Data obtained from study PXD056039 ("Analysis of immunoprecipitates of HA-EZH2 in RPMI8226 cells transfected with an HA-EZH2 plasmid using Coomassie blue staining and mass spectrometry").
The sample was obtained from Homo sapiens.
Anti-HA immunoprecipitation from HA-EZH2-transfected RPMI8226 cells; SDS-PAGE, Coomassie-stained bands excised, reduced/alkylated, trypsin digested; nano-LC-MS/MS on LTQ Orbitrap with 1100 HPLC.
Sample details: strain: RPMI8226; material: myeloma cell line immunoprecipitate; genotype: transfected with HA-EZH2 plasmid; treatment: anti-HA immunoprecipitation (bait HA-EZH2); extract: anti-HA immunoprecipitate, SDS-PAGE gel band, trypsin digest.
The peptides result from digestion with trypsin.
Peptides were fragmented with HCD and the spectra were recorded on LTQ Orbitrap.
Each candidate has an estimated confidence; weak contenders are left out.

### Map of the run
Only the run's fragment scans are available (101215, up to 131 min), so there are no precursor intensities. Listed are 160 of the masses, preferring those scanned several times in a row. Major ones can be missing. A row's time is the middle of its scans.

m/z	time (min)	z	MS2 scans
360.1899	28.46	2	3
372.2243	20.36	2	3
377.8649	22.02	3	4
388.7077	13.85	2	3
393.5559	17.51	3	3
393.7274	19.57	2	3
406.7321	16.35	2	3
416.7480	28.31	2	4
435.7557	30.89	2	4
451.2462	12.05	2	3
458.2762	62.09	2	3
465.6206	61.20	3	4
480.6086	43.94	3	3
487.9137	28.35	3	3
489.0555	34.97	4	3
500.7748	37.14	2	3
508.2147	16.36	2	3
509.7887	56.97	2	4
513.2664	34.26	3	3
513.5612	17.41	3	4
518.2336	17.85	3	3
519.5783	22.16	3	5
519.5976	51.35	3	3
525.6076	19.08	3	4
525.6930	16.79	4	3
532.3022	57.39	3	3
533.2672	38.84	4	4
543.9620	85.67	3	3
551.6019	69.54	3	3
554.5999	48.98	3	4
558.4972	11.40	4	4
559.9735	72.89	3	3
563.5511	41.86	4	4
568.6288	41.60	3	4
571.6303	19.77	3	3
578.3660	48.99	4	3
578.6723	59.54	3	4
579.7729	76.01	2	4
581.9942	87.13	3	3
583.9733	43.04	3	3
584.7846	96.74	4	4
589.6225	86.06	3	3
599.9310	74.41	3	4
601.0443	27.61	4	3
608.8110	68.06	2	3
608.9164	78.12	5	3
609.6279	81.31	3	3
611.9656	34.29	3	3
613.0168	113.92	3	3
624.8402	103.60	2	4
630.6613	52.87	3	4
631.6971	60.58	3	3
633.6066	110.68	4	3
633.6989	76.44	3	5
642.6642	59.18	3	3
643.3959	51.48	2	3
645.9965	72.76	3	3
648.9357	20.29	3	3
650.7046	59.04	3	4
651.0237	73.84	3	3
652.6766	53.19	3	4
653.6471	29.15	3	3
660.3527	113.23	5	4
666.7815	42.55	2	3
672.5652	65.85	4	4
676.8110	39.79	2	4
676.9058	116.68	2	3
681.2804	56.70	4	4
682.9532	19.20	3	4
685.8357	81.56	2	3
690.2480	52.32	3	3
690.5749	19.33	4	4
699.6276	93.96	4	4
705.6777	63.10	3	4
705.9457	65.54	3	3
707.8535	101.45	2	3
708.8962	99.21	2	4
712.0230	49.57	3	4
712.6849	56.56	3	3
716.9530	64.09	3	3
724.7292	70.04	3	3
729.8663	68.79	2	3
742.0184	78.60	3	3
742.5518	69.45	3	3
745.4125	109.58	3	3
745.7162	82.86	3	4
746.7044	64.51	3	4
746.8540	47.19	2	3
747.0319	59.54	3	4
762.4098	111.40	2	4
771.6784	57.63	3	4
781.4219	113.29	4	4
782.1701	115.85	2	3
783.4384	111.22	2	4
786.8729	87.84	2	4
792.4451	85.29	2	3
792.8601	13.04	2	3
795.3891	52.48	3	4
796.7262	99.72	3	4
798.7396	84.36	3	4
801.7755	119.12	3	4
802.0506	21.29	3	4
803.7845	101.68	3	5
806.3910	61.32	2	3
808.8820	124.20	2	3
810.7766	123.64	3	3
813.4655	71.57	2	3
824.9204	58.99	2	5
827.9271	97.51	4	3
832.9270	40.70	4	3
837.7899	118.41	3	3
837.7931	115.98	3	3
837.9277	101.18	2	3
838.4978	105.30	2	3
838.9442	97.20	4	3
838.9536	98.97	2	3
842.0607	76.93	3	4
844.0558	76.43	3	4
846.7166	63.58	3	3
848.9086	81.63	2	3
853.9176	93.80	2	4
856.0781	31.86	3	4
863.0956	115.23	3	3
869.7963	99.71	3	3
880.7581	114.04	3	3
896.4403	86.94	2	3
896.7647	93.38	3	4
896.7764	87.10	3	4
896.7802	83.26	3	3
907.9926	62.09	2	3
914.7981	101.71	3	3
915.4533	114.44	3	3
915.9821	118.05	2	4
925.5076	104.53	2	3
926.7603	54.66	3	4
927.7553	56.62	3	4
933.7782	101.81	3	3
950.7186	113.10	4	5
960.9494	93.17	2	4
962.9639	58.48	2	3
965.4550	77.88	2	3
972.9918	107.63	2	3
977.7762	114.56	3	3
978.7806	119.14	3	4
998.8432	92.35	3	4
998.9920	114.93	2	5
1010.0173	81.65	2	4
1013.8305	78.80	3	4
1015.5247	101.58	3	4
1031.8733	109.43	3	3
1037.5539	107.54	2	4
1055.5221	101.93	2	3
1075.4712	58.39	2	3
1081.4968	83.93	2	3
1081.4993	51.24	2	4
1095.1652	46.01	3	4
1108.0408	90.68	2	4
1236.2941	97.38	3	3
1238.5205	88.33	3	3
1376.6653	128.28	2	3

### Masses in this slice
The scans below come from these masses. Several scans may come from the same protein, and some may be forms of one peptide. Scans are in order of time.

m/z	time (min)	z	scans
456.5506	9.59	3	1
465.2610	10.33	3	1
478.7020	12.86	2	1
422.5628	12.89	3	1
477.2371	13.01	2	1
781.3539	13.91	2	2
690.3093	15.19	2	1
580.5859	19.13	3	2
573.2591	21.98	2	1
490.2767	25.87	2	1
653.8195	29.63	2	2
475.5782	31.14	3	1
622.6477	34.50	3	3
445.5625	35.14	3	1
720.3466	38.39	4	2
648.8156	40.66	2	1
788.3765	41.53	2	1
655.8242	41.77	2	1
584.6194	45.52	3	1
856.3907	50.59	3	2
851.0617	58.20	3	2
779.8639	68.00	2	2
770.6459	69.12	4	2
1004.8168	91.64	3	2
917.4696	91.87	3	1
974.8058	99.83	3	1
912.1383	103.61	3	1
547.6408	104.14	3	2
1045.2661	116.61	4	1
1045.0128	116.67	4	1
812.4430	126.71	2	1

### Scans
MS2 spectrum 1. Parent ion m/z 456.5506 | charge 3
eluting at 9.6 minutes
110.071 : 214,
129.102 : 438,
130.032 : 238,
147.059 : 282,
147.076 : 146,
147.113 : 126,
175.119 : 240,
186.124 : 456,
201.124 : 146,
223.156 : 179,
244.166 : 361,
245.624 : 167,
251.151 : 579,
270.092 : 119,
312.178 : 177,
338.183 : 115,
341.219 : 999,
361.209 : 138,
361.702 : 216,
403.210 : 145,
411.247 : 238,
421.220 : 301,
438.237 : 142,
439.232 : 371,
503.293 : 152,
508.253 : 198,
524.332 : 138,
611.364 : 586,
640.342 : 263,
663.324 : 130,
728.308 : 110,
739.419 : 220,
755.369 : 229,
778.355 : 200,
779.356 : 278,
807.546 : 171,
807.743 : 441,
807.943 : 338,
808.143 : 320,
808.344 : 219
Annotation: imm H (110.071), y1-H2O (129.102), y1 (147.113), a2 (223.156), y2 (244.166), b2 (251.151), b3 (338.183), y3 (341.219), b4-H2O (421.220), y4-NH3 (438.237), b4 (439.232), y6 (640.342), b6 (728.308), y7 (755.369)
Possible identities:
  HLSTC[Propionamide]DGQNPPK, 90%

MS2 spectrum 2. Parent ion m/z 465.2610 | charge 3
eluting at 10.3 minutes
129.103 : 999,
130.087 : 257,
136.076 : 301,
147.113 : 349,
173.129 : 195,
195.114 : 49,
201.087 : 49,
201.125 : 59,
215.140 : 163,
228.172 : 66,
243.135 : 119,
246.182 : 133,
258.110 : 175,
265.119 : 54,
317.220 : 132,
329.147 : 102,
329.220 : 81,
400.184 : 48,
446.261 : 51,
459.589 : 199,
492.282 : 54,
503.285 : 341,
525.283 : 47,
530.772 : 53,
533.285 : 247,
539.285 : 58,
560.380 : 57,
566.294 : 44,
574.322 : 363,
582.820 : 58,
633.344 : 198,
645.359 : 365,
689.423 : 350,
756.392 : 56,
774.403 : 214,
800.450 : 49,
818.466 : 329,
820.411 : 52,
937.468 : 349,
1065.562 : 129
Annotation: y1-H2O (129.103), y1-NH3 (130.087), imm Y (136.076), y1 (147.113), int(TV-CO) (173.129), int(EA) (201.087), int(TV) (201.125), y2-H2O (228.172), y2 (246.182), int(AGE) (258.110), y3 (317.220), int(EAAG) (329.147), b3 (329.220), y4 (446.261), precursor-NH3+++ (459.589), int(TVKY) (492.282), y5 (503.285), b10-NH3++ (530.772), y10++ (533.285), b10++ (539.285), b11-NH3++ (566.294), y6 (574.322), y11++ (582.820), y12++ (633.344), y7 (645.359), y8-H2O (756.392), y8 (774.403), y9 (937.468), y10 (1065.562)
Possible identities:
  KTVKYEAAGEAVK, 99%

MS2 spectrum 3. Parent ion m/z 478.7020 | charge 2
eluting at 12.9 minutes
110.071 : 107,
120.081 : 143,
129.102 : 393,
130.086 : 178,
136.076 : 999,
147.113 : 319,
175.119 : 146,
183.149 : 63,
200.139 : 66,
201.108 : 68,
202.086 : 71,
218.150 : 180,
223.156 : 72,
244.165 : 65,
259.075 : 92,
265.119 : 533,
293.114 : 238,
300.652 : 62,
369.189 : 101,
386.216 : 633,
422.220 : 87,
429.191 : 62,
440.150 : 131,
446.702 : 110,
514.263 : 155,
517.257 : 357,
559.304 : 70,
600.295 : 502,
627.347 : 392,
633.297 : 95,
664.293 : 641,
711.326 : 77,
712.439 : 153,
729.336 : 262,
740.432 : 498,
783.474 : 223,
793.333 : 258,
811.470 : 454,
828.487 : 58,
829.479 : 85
Annotation: imm Y (136.076), y1 (175.119), a2 (265.119), b2 (293.114), y3-NH3 (369.189), y3 (386.216), b3 (440.150), precursor-CH4SO++ (446.702), y4 (517.257), y5-CH4SO (600.295), y5 (664.293), y6-CH4SO (729.336), y6 (793.333)
Possible identities:
  YEM[Oxidation]MPNR, 99%

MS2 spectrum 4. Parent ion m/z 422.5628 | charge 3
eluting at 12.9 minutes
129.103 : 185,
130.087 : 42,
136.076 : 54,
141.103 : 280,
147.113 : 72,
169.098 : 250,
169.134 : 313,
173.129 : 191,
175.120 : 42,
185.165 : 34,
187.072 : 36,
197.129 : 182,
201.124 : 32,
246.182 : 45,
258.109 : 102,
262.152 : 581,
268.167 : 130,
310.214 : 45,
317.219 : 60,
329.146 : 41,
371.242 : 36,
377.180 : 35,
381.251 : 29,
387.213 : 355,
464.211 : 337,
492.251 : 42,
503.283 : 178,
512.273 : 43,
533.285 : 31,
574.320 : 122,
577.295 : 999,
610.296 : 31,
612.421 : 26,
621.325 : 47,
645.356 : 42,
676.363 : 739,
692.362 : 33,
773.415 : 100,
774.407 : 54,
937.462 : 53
Relative to scan 2, the neutral mass is about 128.09 Da lighter. Shared peaks include that scan's y2, y3, y5, y6, y7, y8, y9 and y10++. Shifted by that mass: scan 2's b3 to 201.124 (b2 here).
Annotation: y1-H2O (129.103), y1-NH3 (130.087), imm Y (136.076), y1 (147.113), a2 (173.129), b2 (201.124), y2 (246.182), y3 (317.219), y5 (503.283), y10++ (533.285), y6 (574.320), b5 (621.325), y7 (645.356), b6 (692.362), y8 (774.407), y9 (937.462)
Possible identities:
  TVKYEAAGEAVK, 99%

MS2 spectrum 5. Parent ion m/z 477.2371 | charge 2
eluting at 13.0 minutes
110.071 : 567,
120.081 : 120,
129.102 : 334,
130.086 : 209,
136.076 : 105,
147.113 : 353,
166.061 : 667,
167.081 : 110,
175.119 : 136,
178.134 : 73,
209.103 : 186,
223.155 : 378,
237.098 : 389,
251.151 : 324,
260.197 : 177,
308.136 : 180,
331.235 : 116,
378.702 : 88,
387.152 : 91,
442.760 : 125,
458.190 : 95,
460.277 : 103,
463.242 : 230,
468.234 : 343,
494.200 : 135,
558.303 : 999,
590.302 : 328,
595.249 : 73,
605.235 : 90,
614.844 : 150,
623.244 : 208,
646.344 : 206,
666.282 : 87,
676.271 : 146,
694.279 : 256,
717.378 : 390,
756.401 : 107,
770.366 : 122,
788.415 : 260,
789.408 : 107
Annotation: imm H (110.071), y1-H2O (129.102), y1-NH3 (130.086), y1 (147.113), b1 (166.061), a2 (209.103), b2 (237.098), y2 (260.197), b3 (308.136), y3 (331.235), int(AADE) (387.152), y4 (460.277), precursor-H2O++ (468.234), b5 (494.200), a6 (595.249), b6-H2O (605.235), b6 (623.244), y6 (646.344), a7 (666.282), b7-H2O (676.271), b7 (694.279), y7 (717.378), y8 (788.415)
Possible identities:
  [Formyl]-HAAADEALK, 90%

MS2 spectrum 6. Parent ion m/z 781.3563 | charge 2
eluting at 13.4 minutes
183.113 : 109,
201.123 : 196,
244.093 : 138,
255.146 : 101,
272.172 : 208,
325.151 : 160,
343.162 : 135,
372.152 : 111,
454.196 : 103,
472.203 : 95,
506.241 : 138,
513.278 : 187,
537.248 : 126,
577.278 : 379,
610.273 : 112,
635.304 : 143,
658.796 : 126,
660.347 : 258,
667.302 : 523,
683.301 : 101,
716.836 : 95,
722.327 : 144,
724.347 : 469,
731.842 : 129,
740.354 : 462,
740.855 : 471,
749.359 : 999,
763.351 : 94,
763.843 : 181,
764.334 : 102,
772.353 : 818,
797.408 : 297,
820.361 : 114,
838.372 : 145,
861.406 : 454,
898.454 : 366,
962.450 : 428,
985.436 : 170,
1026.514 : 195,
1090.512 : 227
Annotation: a2 (201.123), int(NE) (244.093), y2-NH3 (255.146), y2 (272.172), b3-H2O (325.151), b3 (343.162), int(NEQ) (372.152), b4-H2O (454.196), b4 (472.203), y4 (506.241), y5-CH4SO (513.278), y9-NH3++ (537.248), y5 (577.278), y11-CH4SO++ (635.304), y6-CH4SO (660.347), y11++ (667.302), b6-H2O (683.301), y12++ (716.836), y6 (724.347), precursor-CH4SO++ (749.359), precursor-H2O++ (772.353), y7-CH4SO (797.408), b7-H2O (820.361), b7 (838.372), y7 (861.406), y8-CH4SO (898.454), y8 (962.450), b8 (985.436), y9-CH4SO (1026.514), y9 (1090.512)
Possible identities:
  EVNEQTHFASM[Oxidation]PR, 99%

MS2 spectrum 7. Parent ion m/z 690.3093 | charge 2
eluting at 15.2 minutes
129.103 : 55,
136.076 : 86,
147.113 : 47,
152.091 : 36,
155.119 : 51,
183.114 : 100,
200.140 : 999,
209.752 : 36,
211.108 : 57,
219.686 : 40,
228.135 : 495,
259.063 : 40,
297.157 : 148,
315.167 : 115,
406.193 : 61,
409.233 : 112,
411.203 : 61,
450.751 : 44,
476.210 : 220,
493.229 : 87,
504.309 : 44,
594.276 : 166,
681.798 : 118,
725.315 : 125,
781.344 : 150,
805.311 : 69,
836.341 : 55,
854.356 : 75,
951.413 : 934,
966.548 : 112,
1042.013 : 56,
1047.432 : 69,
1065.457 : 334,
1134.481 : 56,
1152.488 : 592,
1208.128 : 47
Annotation: y1-H2O (129.103), y1 (147.113), a2 (200.140), b2-NH3 (211.108), b2 (228.135), b3-H2O (297.157), b3 (315.167), y4 (406.193), b4-H2O (411.203), y9++ (476.210), y5 (493.229), y6 (594.276), precursor-NH3++ (681.798), y7 (725.315), y8-H2O (836.341), y8 (854.356), y9 (951.413), y10-H2O (1047.432), y10 (1065.457), y11-H2O (1134.481), y11 (1152.488)
Possible identities:
  NLSNPEMTSGSDK, 99%

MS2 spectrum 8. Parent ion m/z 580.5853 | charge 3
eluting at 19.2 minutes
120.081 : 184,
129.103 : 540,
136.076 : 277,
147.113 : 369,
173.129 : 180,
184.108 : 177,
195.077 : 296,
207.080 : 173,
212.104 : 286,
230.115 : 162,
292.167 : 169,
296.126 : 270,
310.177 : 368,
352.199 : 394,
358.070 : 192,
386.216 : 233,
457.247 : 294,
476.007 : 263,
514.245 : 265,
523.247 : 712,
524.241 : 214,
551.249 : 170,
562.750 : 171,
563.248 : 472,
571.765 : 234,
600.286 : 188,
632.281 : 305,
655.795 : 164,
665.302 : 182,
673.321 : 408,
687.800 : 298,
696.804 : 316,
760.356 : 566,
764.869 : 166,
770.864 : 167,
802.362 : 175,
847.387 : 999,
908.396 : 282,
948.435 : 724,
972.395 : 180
Annotation: imm Y (136.076), a2 (207.080), y3 (386.216), y9++ (632.281), y10-H2O++ (687.800), y10++ (696.804), y7 (972.395)
Possible identities:
  M[Oxidation]SIEYKYEM[Dioxidation]MPNR, 25%
  M[Oxidation]SIEYKYEMM[Dioxidation]PNR, 15%
The fragments leave the site open.

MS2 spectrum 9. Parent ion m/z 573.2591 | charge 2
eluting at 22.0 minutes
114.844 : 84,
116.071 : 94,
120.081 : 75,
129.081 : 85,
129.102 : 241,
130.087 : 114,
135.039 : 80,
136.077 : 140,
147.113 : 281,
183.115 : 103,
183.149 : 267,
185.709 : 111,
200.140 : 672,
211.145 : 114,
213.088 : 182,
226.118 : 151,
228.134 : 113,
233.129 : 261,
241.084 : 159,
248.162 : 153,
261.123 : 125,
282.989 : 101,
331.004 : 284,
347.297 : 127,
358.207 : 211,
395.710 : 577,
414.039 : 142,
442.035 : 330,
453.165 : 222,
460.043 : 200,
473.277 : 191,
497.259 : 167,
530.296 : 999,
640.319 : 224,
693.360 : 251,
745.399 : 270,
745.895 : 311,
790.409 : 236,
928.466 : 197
Annotation: y1-H2O (129.102), y1-NH3 (130.087), imm Y (136.077), y1 (147.113), a2 (213.088), int(PQ) (226.118), int(PY-CO) (233.129), b2 (241.084), y2 (248.162), int(PY) (261.123), y3-H2O (358.207), y7++ (395.710), b4 (453.165), y4 (473.277), y5 (530.296), y6 (693.360), y7 (790.409)
Possible identities:
  [Gln->pyro-Glu]-QEDPYGPQTK, 99%

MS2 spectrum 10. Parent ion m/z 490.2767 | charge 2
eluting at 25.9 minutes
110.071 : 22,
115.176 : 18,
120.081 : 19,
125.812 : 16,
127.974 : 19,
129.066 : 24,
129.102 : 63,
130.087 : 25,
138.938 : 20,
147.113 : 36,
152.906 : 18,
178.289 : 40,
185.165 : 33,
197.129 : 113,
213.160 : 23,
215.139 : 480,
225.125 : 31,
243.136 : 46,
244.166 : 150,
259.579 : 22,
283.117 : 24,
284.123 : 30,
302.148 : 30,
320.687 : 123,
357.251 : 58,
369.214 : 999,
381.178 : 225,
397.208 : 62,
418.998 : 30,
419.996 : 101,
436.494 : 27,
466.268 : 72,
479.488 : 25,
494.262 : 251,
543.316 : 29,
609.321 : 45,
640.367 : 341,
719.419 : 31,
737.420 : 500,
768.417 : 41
Annotation: y1-H2O (129.102), y1-NH3 (130.087), y1 (147.113), a2 (215.139), b2-H2O (225.125), b2 (243.136), y2 (244.166), int(PAD) (284.123), y6++ (320.687), y3 (357.251), y7++ (369.214), int(PPAD) (381.178), int(PADI) (397.208), int(PPADI) (494.262), y5 (543.316), y6 (640.367), y7 (737.420)
Possible identities:
  EIPPADIPK, 99%

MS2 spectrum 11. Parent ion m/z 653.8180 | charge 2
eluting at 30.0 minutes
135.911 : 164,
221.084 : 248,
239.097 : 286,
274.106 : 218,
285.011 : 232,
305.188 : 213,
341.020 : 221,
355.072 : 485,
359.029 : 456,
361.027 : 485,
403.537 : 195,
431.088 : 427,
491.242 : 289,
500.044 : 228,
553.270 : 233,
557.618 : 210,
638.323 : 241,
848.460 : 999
Annotation: b3 (274.106), y3 (305.188), y5 (491.242), y6 (638.323), y8 (848.460)
Possible identities:
  DASGQPIFN[Deamidated]ASAK, 80%

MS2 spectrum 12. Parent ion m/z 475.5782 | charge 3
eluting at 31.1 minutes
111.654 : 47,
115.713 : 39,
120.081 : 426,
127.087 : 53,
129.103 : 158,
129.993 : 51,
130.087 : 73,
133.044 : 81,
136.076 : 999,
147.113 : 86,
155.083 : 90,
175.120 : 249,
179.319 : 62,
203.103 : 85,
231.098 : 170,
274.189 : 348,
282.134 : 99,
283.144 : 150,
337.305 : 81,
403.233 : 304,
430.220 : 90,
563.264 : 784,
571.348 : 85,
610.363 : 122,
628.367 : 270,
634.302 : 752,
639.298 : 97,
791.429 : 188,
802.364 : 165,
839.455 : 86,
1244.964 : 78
Annotation: imm C(cam) (133.044), imm Y (136.076), y1 (175.120), y2 (274.189), y4++ (282.134), y3 (403.233), y4 (563.264), b5 (571.348), b6-H2O (610.363), b6 (628.367), y5 (634.302), b7 (791.429)
Possible identities:
  KLLTDGYAC[Carbamidomethyl]EVR, 99%

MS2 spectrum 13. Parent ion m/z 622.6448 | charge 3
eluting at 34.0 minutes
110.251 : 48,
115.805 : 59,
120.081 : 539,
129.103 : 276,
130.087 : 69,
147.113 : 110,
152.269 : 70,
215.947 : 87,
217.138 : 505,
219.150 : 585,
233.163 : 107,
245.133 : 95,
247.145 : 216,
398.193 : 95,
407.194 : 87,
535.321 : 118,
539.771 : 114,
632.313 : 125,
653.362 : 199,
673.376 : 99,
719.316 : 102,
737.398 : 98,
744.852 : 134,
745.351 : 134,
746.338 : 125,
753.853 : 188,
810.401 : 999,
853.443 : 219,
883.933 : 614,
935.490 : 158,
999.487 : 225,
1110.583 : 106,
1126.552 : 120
Annotation: imm F (120.081), y1-H2O (129.103), y1-NH3 (130.087), y1 (147.113), a2 (219.150), b2 (247.145), y11++ (632.313), y6 (653.362), y13-H2O++ (744.852), y13-NH3++ (745.351), y13++ (753.853), y14++ (810.401), y8 (853.443), y15++ (883.933), y10 (1126.552)
Possible identities:
  VFLQDHC[Carbamidomethyl]LAEGYGTKK, 99%

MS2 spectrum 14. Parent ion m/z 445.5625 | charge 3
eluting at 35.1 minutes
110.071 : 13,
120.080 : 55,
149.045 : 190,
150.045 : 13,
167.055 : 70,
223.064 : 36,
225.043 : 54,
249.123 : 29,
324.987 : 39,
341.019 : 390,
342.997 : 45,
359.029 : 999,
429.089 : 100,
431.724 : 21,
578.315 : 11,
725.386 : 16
Annotation: imm H (110.071), imm F (120.080), a2 (249.123), y8++ (431.724), y6 (578.315), y7 (725.386)
Possible identities:
  FEPVHFVASSSK, 90%

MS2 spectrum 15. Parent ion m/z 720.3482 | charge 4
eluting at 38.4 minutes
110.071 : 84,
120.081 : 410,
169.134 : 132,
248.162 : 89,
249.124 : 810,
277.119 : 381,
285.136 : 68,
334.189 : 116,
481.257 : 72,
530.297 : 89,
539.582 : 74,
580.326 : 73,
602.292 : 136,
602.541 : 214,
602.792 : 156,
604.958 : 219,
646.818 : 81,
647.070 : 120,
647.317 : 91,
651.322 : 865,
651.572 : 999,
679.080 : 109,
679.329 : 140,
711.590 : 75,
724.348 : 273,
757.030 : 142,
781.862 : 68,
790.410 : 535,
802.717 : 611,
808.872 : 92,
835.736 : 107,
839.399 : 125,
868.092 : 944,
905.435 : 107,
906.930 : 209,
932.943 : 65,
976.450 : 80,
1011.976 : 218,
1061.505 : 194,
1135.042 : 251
Compared with scan 9, this peptide measures about 1732.86 Da heavier. Shared peaks include scan 9's y2, y5 and y7.
Annotation: imm H (110.071), imm F (120.081), y2 (248.162), a2 (249.124), b2 (277.119), int(HF) (285.136), int(PVH) (334.189), int(PVHF) (481.257), y5 (530.297), int(PVHFV) (580.326), y11-NH3++ (651.322), y12++ (724.348), y20+++ (757.030), y13++ (781.862), y7 (790.410), b21+++ (802.717), y22+++ (835.736), y23+++ (868.092), y8 (905.435), y16++ (932.943), y17++ (976.450), y18++ (1011.976), y19++ (1061.505), y20++ (1135.042)
Possible identities:
  FEPVHFVASSSKDERQEDPYGPQTK, 99%

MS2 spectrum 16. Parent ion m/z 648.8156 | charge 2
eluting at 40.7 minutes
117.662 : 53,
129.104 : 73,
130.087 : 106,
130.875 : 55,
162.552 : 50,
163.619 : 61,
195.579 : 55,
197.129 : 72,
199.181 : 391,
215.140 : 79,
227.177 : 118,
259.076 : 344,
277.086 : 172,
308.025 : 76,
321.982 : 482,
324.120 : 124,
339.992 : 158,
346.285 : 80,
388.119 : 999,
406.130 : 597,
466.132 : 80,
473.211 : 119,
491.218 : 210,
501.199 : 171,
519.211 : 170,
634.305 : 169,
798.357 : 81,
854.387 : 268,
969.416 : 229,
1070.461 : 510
Annotation: a2 (199.181), b2 (227.177), y5 (634.305), y7 (854.387), y8 (969.416), y9 (1070.461)
Possible identities:
  LLTDGYAC[Carbamidomethyl]EVR, 90%

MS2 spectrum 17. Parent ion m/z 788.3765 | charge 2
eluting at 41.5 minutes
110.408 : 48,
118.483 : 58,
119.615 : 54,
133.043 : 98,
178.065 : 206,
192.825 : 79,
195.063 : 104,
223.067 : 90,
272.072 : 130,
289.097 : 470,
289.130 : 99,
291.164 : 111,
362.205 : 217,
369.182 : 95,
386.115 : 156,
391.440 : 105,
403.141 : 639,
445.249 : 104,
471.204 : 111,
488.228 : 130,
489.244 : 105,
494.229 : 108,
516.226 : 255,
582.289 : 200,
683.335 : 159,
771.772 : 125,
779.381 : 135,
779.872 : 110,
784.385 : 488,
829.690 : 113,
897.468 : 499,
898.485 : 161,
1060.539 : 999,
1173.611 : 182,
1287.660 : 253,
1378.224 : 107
Annotation: a1 (133.043), b2-NH3 (272.072), b2 (289.097), y3 (291.164), y4 (362.205), b3-NH3 (386.115), b3 (403.141), a4 (488.228), b4 (516.226), y6 (582.289), y7 (683.335), precursor-H2O++ (779.381), precursor-NH3++ (779.872), y8 (784.385), y9 (897.468), y10 (1060.539), y11 (1173.611), y12 (1287.660)
Possible identities:
  C[Carbamidomethyl]QNIYLTTGYAGSK, 99%

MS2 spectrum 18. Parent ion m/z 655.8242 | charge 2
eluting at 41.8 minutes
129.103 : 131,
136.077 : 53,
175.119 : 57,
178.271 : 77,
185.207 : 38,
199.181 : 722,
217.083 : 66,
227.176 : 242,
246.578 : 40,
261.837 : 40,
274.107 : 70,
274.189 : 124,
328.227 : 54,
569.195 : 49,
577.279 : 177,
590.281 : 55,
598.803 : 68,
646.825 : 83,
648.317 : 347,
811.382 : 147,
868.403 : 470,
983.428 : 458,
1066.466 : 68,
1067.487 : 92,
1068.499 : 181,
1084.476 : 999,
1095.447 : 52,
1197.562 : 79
Compared with scan 16, the neutral mass is about 14.02 Da heavier. The peaks in common include scan 16's b2. Shifted by that mass: that scan's y5 to 648.317, y7 to 868.403, y8 to 983.428, y9 to 1084.476.
Annotation: imm Y (136.077), y1 (175.119), a2 (199.181), int(TD) (217.083), b2 (227.176), int(TDG) (274.107), y2 (274.189), b3 (328.227), y4 (577.279), y10-H2O++ (590.281), precursor-H2O++ (646.825), y5 (648.317), y6 (811.382), y7 (868.403), y8 (983.428), y9-H2O (1066.466), y9 (1084.476), y10 (1197.562)
Possible identities:
  LLTDGYAC[Carbamidomethyl]E[Methyl]VR, 90%

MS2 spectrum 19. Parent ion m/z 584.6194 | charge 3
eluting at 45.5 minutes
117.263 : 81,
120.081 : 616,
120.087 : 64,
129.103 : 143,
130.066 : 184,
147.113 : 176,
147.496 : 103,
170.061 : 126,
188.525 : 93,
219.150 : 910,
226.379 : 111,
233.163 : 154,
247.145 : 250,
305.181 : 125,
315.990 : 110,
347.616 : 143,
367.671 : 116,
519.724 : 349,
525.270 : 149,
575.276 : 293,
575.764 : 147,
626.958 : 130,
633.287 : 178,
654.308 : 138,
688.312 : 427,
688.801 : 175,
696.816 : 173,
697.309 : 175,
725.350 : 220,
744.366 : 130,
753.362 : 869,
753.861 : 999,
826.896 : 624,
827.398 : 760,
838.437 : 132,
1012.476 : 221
Against scan 13, this peptide measures about 114.08 Da lighter. Shared peaks include scan 13's b2 and y1. Moved by the same mass, divided by the ion's charge: scan 13's y10 to 1012.476 (y9 here), y11++ to 575.276 (y10++ here), y13++ to 696.816 (y12++ here), y14++ to 753.362 (y13++ here), y15++ to 826.896 (y14++ here).
Annotation: imm F (120.081), y1-H2O (129.103), y1 (147.113), a2 (219.150), b2 (247.145), y3 (305.181), y5 (525.270), y10++ (575.276), y6 (654.308), y12-NH3++ (688.312), y12++ (696.816), y7 (725.350), y13++ (753.362), y13++ isotope (753.861), y14++ (826.896), y14++ isotope (827.398), y8 (838.437), y9 (1012.476)
Possible identities:
  VFLQDHC[Propionamide]LAEGYGTK, 90%

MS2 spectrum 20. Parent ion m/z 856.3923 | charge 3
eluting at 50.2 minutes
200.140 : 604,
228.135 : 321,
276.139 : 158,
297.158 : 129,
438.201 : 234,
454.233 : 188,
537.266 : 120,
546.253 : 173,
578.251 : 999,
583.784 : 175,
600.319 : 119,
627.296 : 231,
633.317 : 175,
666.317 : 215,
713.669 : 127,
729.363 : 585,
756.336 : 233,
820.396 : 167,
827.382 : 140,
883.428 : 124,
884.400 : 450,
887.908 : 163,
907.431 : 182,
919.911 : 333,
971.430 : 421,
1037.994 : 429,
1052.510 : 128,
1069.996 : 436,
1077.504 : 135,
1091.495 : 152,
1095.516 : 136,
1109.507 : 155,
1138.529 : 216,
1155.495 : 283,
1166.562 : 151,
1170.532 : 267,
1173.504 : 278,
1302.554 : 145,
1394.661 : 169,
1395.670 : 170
Annotation: a2 (200.140), b2 (228.135), b3-H2O (297.158), y15++ (883.428), b16++ (884.400), y18-CH4SO++ (1037.994), y18++ (1069.996), y8 (1077.504), y20-CH4SO++ (1138.529), y20++ (1170.532)
Possible identities:
  NLSNPEM[Oxidation]TSGSDKINYTYM[Oxidation]LTR, 60%

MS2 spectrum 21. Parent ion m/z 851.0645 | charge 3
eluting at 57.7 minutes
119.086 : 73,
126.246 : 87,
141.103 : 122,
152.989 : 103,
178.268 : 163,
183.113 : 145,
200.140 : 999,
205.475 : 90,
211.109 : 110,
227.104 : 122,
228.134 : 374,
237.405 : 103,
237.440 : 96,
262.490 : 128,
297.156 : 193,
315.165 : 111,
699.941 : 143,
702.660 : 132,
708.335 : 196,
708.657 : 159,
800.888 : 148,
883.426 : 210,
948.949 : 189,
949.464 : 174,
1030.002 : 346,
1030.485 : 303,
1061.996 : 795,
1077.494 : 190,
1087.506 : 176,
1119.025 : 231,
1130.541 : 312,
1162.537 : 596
Against scan 7, this peptide measures about 1171.57 Da heavier. Recurring here: scan 7's b2 and b3. Moved by the same mass, divided by the ion's charge: that scan's y9++ to 1061.996 (y18++ here).
Annotation: a2 (200.140), b2-NH3 (211.109), int(PE) (227.104), b2 (228.134), b3-H2O (297.156), b3 (315.165), y15++ (883.426), y16++ (948.949), y18-CH4SO++ (1030.002), y18++ (1061.996), y8 (1077.494), y19++ (1119.025), y20-CH4SO++ (1130.541), y20++ (1162.537)
Possible identities:
  NLSNPEMTSGSDKINYTYM[Oxidation]LTR, 90%

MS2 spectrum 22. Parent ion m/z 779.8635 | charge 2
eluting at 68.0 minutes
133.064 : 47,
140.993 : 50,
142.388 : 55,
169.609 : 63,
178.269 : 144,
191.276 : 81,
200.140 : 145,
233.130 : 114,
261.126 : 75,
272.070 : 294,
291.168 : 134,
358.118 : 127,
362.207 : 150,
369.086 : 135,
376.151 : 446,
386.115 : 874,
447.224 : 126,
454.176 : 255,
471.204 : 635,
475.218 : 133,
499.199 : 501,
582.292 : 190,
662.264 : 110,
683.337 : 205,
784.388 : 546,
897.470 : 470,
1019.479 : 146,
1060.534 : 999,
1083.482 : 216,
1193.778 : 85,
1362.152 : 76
Annotation: b2 (272.070), y3 (291.168), a3 (358.118), y4 (362.207), b3-NH3 (369.086), b3 (386.115), a4 (471.204), b4 (499.199), y6 (582.292), b5 (662.264), y7 (683.337), y8 (784.388), y9 (897.470), y10 (1060.534)
Possible identities:
  C[Carbamidomethyl]Q[Ammonia-loss]NIYLTTGYAGSK, 45%
  C[Carbamidomethyl]QN[Ammonia-loss]IYLTTGYAGSK, 25%
The fragments leave the site open.

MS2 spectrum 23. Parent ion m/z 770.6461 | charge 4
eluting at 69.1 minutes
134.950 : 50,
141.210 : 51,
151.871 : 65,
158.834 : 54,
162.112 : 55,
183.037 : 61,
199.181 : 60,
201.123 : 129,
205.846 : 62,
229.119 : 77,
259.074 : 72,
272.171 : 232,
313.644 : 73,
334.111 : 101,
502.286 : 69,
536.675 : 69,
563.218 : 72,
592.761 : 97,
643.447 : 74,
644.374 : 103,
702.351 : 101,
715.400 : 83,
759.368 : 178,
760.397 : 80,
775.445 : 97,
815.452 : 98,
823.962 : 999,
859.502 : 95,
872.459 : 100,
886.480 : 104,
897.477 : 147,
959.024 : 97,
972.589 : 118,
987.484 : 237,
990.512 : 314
Annotation: a2 (199.181), int(LS) (201.123), int(ID) (229.119), int(GEM[Oxidation]) (334.111), y6 (644.374), b6 (702.351), b7 (759.368), y15-NH3++ (815.452), y15++ (823.962), y8 (859.502), b8 (872.459), y16++ (897.477), y9 (972.589), b9 (987.484), y18++ (990.512)
Possible identities:
  ILQM[Oxidation]AEGIDIGEM[Oxidation]PSYDLVLSKPSKGQK, 90%

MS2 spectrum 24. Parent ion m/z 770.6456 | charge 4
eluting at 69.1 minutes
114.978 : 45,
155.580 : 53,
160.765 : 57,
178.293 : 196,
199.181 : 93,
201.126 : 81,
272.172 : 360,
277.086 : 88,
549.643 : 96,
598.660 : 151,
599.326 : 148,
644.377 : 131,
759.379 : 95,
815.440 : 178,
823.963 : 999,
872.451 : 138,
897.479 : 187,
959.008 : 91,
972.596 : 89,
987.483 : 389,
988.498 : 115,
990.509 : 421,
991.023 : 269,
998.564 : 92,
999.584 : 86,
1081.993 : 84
Same precursor as scan 23 and at about the same time. The peaks in common include scan 23's b7, b8, b9, y6, y9, y15++, y16++ and y18++.
Annotation: a2 (199.181), int(LS) (201.126), int(EM[Oxidation]) (277.086), y15+++ (549.643), y16+++ (598.660), y6 (644.377), b7 (759.379), y15-NH3++ (815.440), y15++ (823.963), b8 (872.451), y16++ (897.479), y9 (972.596), b9 (987.483), y18++ (990.509)
Possible identities:
  ILQM[Oxidation]AEGIDIGEM[Oxidation]PSYDLVLSKPSKGQK, 90%

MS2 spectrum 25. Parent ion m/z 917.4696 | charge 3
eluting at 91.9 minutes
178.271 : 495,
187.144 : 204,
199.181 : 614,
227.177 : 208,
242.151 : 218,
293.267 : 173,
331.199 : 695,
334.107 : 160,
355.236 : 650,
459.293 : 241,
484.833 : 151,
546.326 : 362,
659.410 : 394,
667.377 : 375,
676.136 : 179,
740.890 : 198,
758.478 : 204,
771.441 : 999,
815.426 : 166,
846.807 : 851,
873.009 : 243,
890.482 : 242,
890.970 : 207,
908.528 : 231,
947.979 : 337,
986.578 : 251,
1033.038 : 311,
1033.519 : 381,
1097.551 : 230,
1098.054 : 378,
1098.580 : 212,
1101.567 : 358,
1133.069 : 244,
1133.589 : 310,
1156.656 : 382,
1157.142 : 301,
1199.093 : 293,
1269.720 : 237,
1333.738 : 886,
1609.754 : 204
Annotation: a2 (199.181), b2 (227.177), int(LQ) (242.151), y3 (331.199), int(GEM[Oxidation]) (334.107), b3 (355.236), y4 (459.293), y5 (546.326), y6 (659.410), y12++ (667.377), y13++ (740.890), y7 (758.478), y17++ (947.979), y9 (986.578), y19++ (1033.038), y20++ (1097.551), y20++ isotope (1098.054), y21++ (1133.069), y12 (1333.738)
Possible identities:
  ILQMAEGIDIGEM[Oxidation]PSYDLVLSKPSK, 99%

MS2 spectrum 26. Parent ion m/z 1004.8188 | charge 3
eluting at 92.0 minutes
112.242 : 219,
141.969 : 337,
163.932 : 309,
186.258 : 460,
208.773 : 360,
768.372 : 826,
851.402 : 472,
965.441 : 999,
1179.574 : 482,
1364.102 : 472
Annotation: y13++ (768.372), y7 (851.402), y8 (965.441), y10 (1179.574)
Possible identities:
  DIKDLVVYENSSNPVC[Carbamidomethyl]TLNDTAQFNR, 60%

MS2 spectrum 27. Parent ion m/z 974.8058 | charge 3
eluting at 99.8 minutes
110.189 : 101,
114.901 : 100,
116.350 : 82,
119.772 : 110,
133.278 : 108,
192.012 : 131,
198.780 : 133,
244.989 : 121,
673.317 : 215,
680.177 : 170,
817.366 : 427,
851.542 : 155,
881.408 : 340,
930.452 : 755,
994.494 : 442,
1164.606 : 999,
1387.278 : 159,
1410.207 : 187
Annotation: b11++ (673.317), b6 (817.366), y8 (881.408), b7 (930.452), y9 (994.494), y11 (1164.606)
Possible identities:
  HW[Dioxidation]TNFVITENANDAIGILNNSASFNK, 35%

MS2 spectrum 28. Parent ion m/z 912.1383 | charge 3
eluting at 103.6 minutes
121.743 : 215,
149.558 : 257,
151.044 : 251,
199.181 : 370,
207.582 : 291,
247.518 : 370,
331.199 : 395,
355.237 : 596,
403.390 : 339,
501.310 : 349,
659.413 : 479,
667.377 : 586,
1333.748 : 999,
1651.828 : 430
Compared with scan 25, the neutral mass is about 15.99 Da lighter. Shared peaks include that scan's b3, y3, y6, y12 and y12++.
Annotation: a2 (199.181), y3 (331.199), b3 (355.237), y6 (659.413), y12++ (667.377), y12 (1333.748)
Possible identities:
  ILQMAEGIDIGEMPSYDLVLSKPSK, 60%

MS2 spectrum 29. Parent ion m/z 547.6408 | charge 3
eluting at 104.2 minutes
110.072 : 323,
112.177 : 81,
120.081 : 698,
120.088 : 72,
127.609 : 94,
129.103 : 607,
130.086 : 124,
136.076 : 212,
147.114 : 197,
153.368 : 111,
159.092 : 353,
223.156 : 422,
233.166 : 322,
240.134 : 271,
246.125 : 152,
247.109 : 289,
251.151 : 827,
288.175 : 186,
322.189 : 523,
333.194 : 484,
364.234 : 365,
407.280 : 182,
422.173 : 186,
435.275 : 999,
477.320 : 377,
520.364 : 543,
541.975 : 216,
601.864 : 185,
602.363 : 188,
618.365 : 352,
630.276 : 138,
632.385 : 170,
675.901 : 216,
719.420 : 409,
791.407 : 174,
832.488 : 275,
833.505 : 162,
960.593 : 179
Annotation: imm F (120.081), y1-H2O (129.103), y1-NH3 (130.086), imm Y (136.076), y1 (147.114), imm W (159.092), y2 (333.194), b3-NH3 (422.173), y10++ (601.864), y10++ isotope (602.363), y5 (618.365), b6-H2O (791.407), y8 (960.593)
Possible identities:
  QYFIEKLTATIWK, 99%

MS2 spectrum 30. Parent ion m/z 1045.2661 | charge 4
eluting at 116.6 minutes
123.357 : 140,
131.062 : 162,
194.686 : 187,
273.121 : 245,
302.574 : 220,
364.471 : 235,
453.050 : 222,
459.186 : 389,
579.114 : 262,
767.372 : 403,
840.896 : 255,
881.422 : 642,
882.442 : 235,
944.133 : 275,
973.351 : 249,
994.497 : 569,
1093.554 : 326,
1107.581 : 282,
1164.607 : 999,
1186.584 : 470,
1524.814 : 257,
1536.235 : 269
Annotation: int(SGQ) (273.121), b5 (459.186), y7 (767.372), y8 (881.422), y9 (994.497), y10 (1107.581), y11 (1164.607)
Possible identities:
  DASGQPIFNASAKHWTNFVITENANDAIGILNNSASFNK selected as M+1, 45%

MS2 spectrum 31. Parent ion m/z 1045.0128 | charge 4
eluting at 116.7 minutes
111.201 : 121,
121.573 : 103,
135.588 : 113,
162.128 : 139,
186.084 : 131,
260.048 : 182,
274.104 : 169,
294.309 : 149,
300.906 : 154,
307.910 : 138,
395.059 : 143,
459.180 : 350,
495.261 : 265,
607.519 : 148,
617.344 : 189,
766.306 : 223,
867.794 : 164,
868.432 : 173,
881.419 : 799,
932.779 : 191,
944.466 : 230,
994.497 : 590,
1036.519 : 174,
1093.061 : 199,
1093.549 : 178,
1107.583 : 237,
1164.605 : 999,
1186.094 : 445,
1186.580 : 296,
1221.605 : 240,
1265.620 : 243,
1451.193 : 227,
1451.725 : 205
Annotation: b3 (274.104), b5 (459.180), y4 (495.261), y8 (881.419), y9 (994.497), b19++ (1036.519), b20++ (1093.061), y10 (1107.583), y11 (1164.605)
Possible identities:
  DASGQPIFNASAKHWTNFVITENANDAIGILNNSASFNK, 60%

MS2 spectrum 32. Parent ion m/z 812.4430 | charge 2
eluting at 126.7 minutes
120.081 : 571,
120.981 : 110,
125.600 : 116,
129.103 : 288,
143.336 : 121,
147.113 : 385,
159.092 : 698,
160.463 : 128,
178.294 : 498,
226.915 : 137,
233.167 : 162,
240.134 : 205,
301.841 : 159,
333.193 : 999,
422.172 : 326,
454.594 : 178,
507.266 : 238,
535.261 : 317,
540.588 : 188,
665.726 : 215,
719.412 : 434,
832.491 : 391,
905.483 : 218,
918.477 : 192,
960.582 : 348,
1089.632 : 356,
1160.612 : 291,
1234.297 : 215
Compared with scan 29, this peptide measures about 17.03 Da lighter. Recurring here: scan 29's y1, y2 and y8.
Annotation: imm F (120.081), y1-H2O (129.103), y1 (147.113), imm W (159.092), y2 (333.193), b3 (422.172), a4 (507.266), b4 (535.261), y6 (719.412), y7 (832.491), b7 (905.483), y8 (960.582), y9 (1089.632), b10-H2O (1160.612)
Possible identities:
  [Gln->pyro-Glu]-QYFIEKLTATIWK, 99%

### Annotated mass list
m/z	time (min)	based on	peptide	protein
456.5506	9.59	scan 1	HLSTC[Propionamide]DGQNPPK	NKRF
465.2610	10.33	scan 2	KTVKYEAAGEAVK	NKRF
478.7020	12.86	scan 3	YEM[Oxidation]MPNR	NKRF
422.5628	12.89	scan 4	TVKYEAAGEAVK	NKRF
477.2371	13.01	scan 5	[Formyl]-HAAADEALK	NKRF
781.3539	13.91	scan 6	EVNEQTHFASM[Oxidation]PR	NKRF
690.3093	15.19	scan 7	NLSNPEMTSGSDK	NKRF
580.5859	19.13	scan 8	M[Oxidation]SIEYKYEM[Dioxidation]MPNR (only a guess)	NKRF, if the peptide is right
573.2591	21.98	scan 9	[Gln->pyro-Glu]-QEDPYGPQTK	NKRF
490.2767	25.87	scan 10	EIPPADIPK	NKRF
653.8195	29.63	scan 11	DASGQPIFN[Deamidated]ASAK (uncertain)	NKRF, if the peptide is right
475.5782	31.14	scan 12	KLLTDGYAC[Carbamidomethyl]EVR	NKRF
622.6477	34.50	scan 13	VFLQDHC[Carbamidomethyl]LAEGYGTKK	NKRF
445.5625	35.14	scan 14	FEPVHFVASSSK	NKRF
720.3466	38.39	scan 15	FEPVHFVASSSKDERQEDPYGPQTK	NKRF
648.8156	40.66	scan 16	LLTDGYAC[Carbamidomethyl]EVR	NKRF
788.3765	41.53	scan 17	C[Carbamidomethyl]QNIYLTTGYAGSK	NKRF
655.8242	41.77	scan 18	LLTDGYAC[Carbamidomethyl]E[Methyl]VR	NKRF
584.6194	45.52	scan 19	VFLQDHC[Propionamide]LAEGYGTK	NKRF
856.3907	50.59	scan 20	NLSNPEM[Oxidation]TSGSDKINYTYM[Oxidation]LTR (uncertain)	NKRF, if the peptide is right
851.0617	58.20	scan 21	NLSNPEMTSGSDKINYTYM[Oxidation]LTR	NKRF
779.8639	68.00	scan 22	C[Carbamidomethyl]Q[Ammonia-loss]NIYLTTGYAGSK (only a guess)	NKRF, if the peptide is right
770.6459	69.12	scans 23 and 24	ILQM[Oxidation]AEGIDIGEM[Oxidation]PSYDLVLSKPSKGQK	NKRF
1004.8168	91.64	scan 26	DIKDLVVYENSSNPVC[Carbamidomethyl]TLNDTAQFNR (uncertain)	NKRF, if the peptide is right
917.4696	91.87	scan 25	ILQMAEGIDIGEM[Oxidation]PSYDLVLSKPSK	NKRF
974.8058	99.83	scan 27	HW[Dioxidation]TNFVITENANDAIGILNNSASFNK (only a guess)	NKRF, if the peptide is right
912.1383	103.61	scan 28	ILQMAEGIDIGEMPSYDLVLSKPSK (uncertain)	NKRF, if the peptide is right
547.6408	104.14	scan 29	QYFIEKLTATIWK	NKRF
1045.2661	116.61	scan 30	DASGQPIFNASAKHWTNFVITENANDAIGILNNSASFNK selected as M+1 (only a guess)	NKRF, if the peptide is right
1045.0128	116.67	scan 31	DASGQPIFNASAKHWTNFVITENANDAIGILNNSASFNK (uncertain)	NKRF, if the peptide is right
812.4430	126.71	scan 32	[Gln->pyro-Glu]-QYFIEKLTATIWK	NKRF

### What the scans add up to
- Scans 1, 2, 3, 4, 5, 6, 7, 9, 10, 12, 13, 14, 15, 16, 17, 18, 19, 21, 23, 24, 25, 29 and 32: 20 peptides of NF-kappa-B-repressing factor (NKRF, O15226). These scans cover residues 4-31, 33-44, 57-94, 171-205, 223-231, 234-259, 368-374, 380-395, 399-407 and 497-509 of its 690 residues. Scans 8, 11, 20, 22, 26, 27, 28, 30 and 31 may belong here too.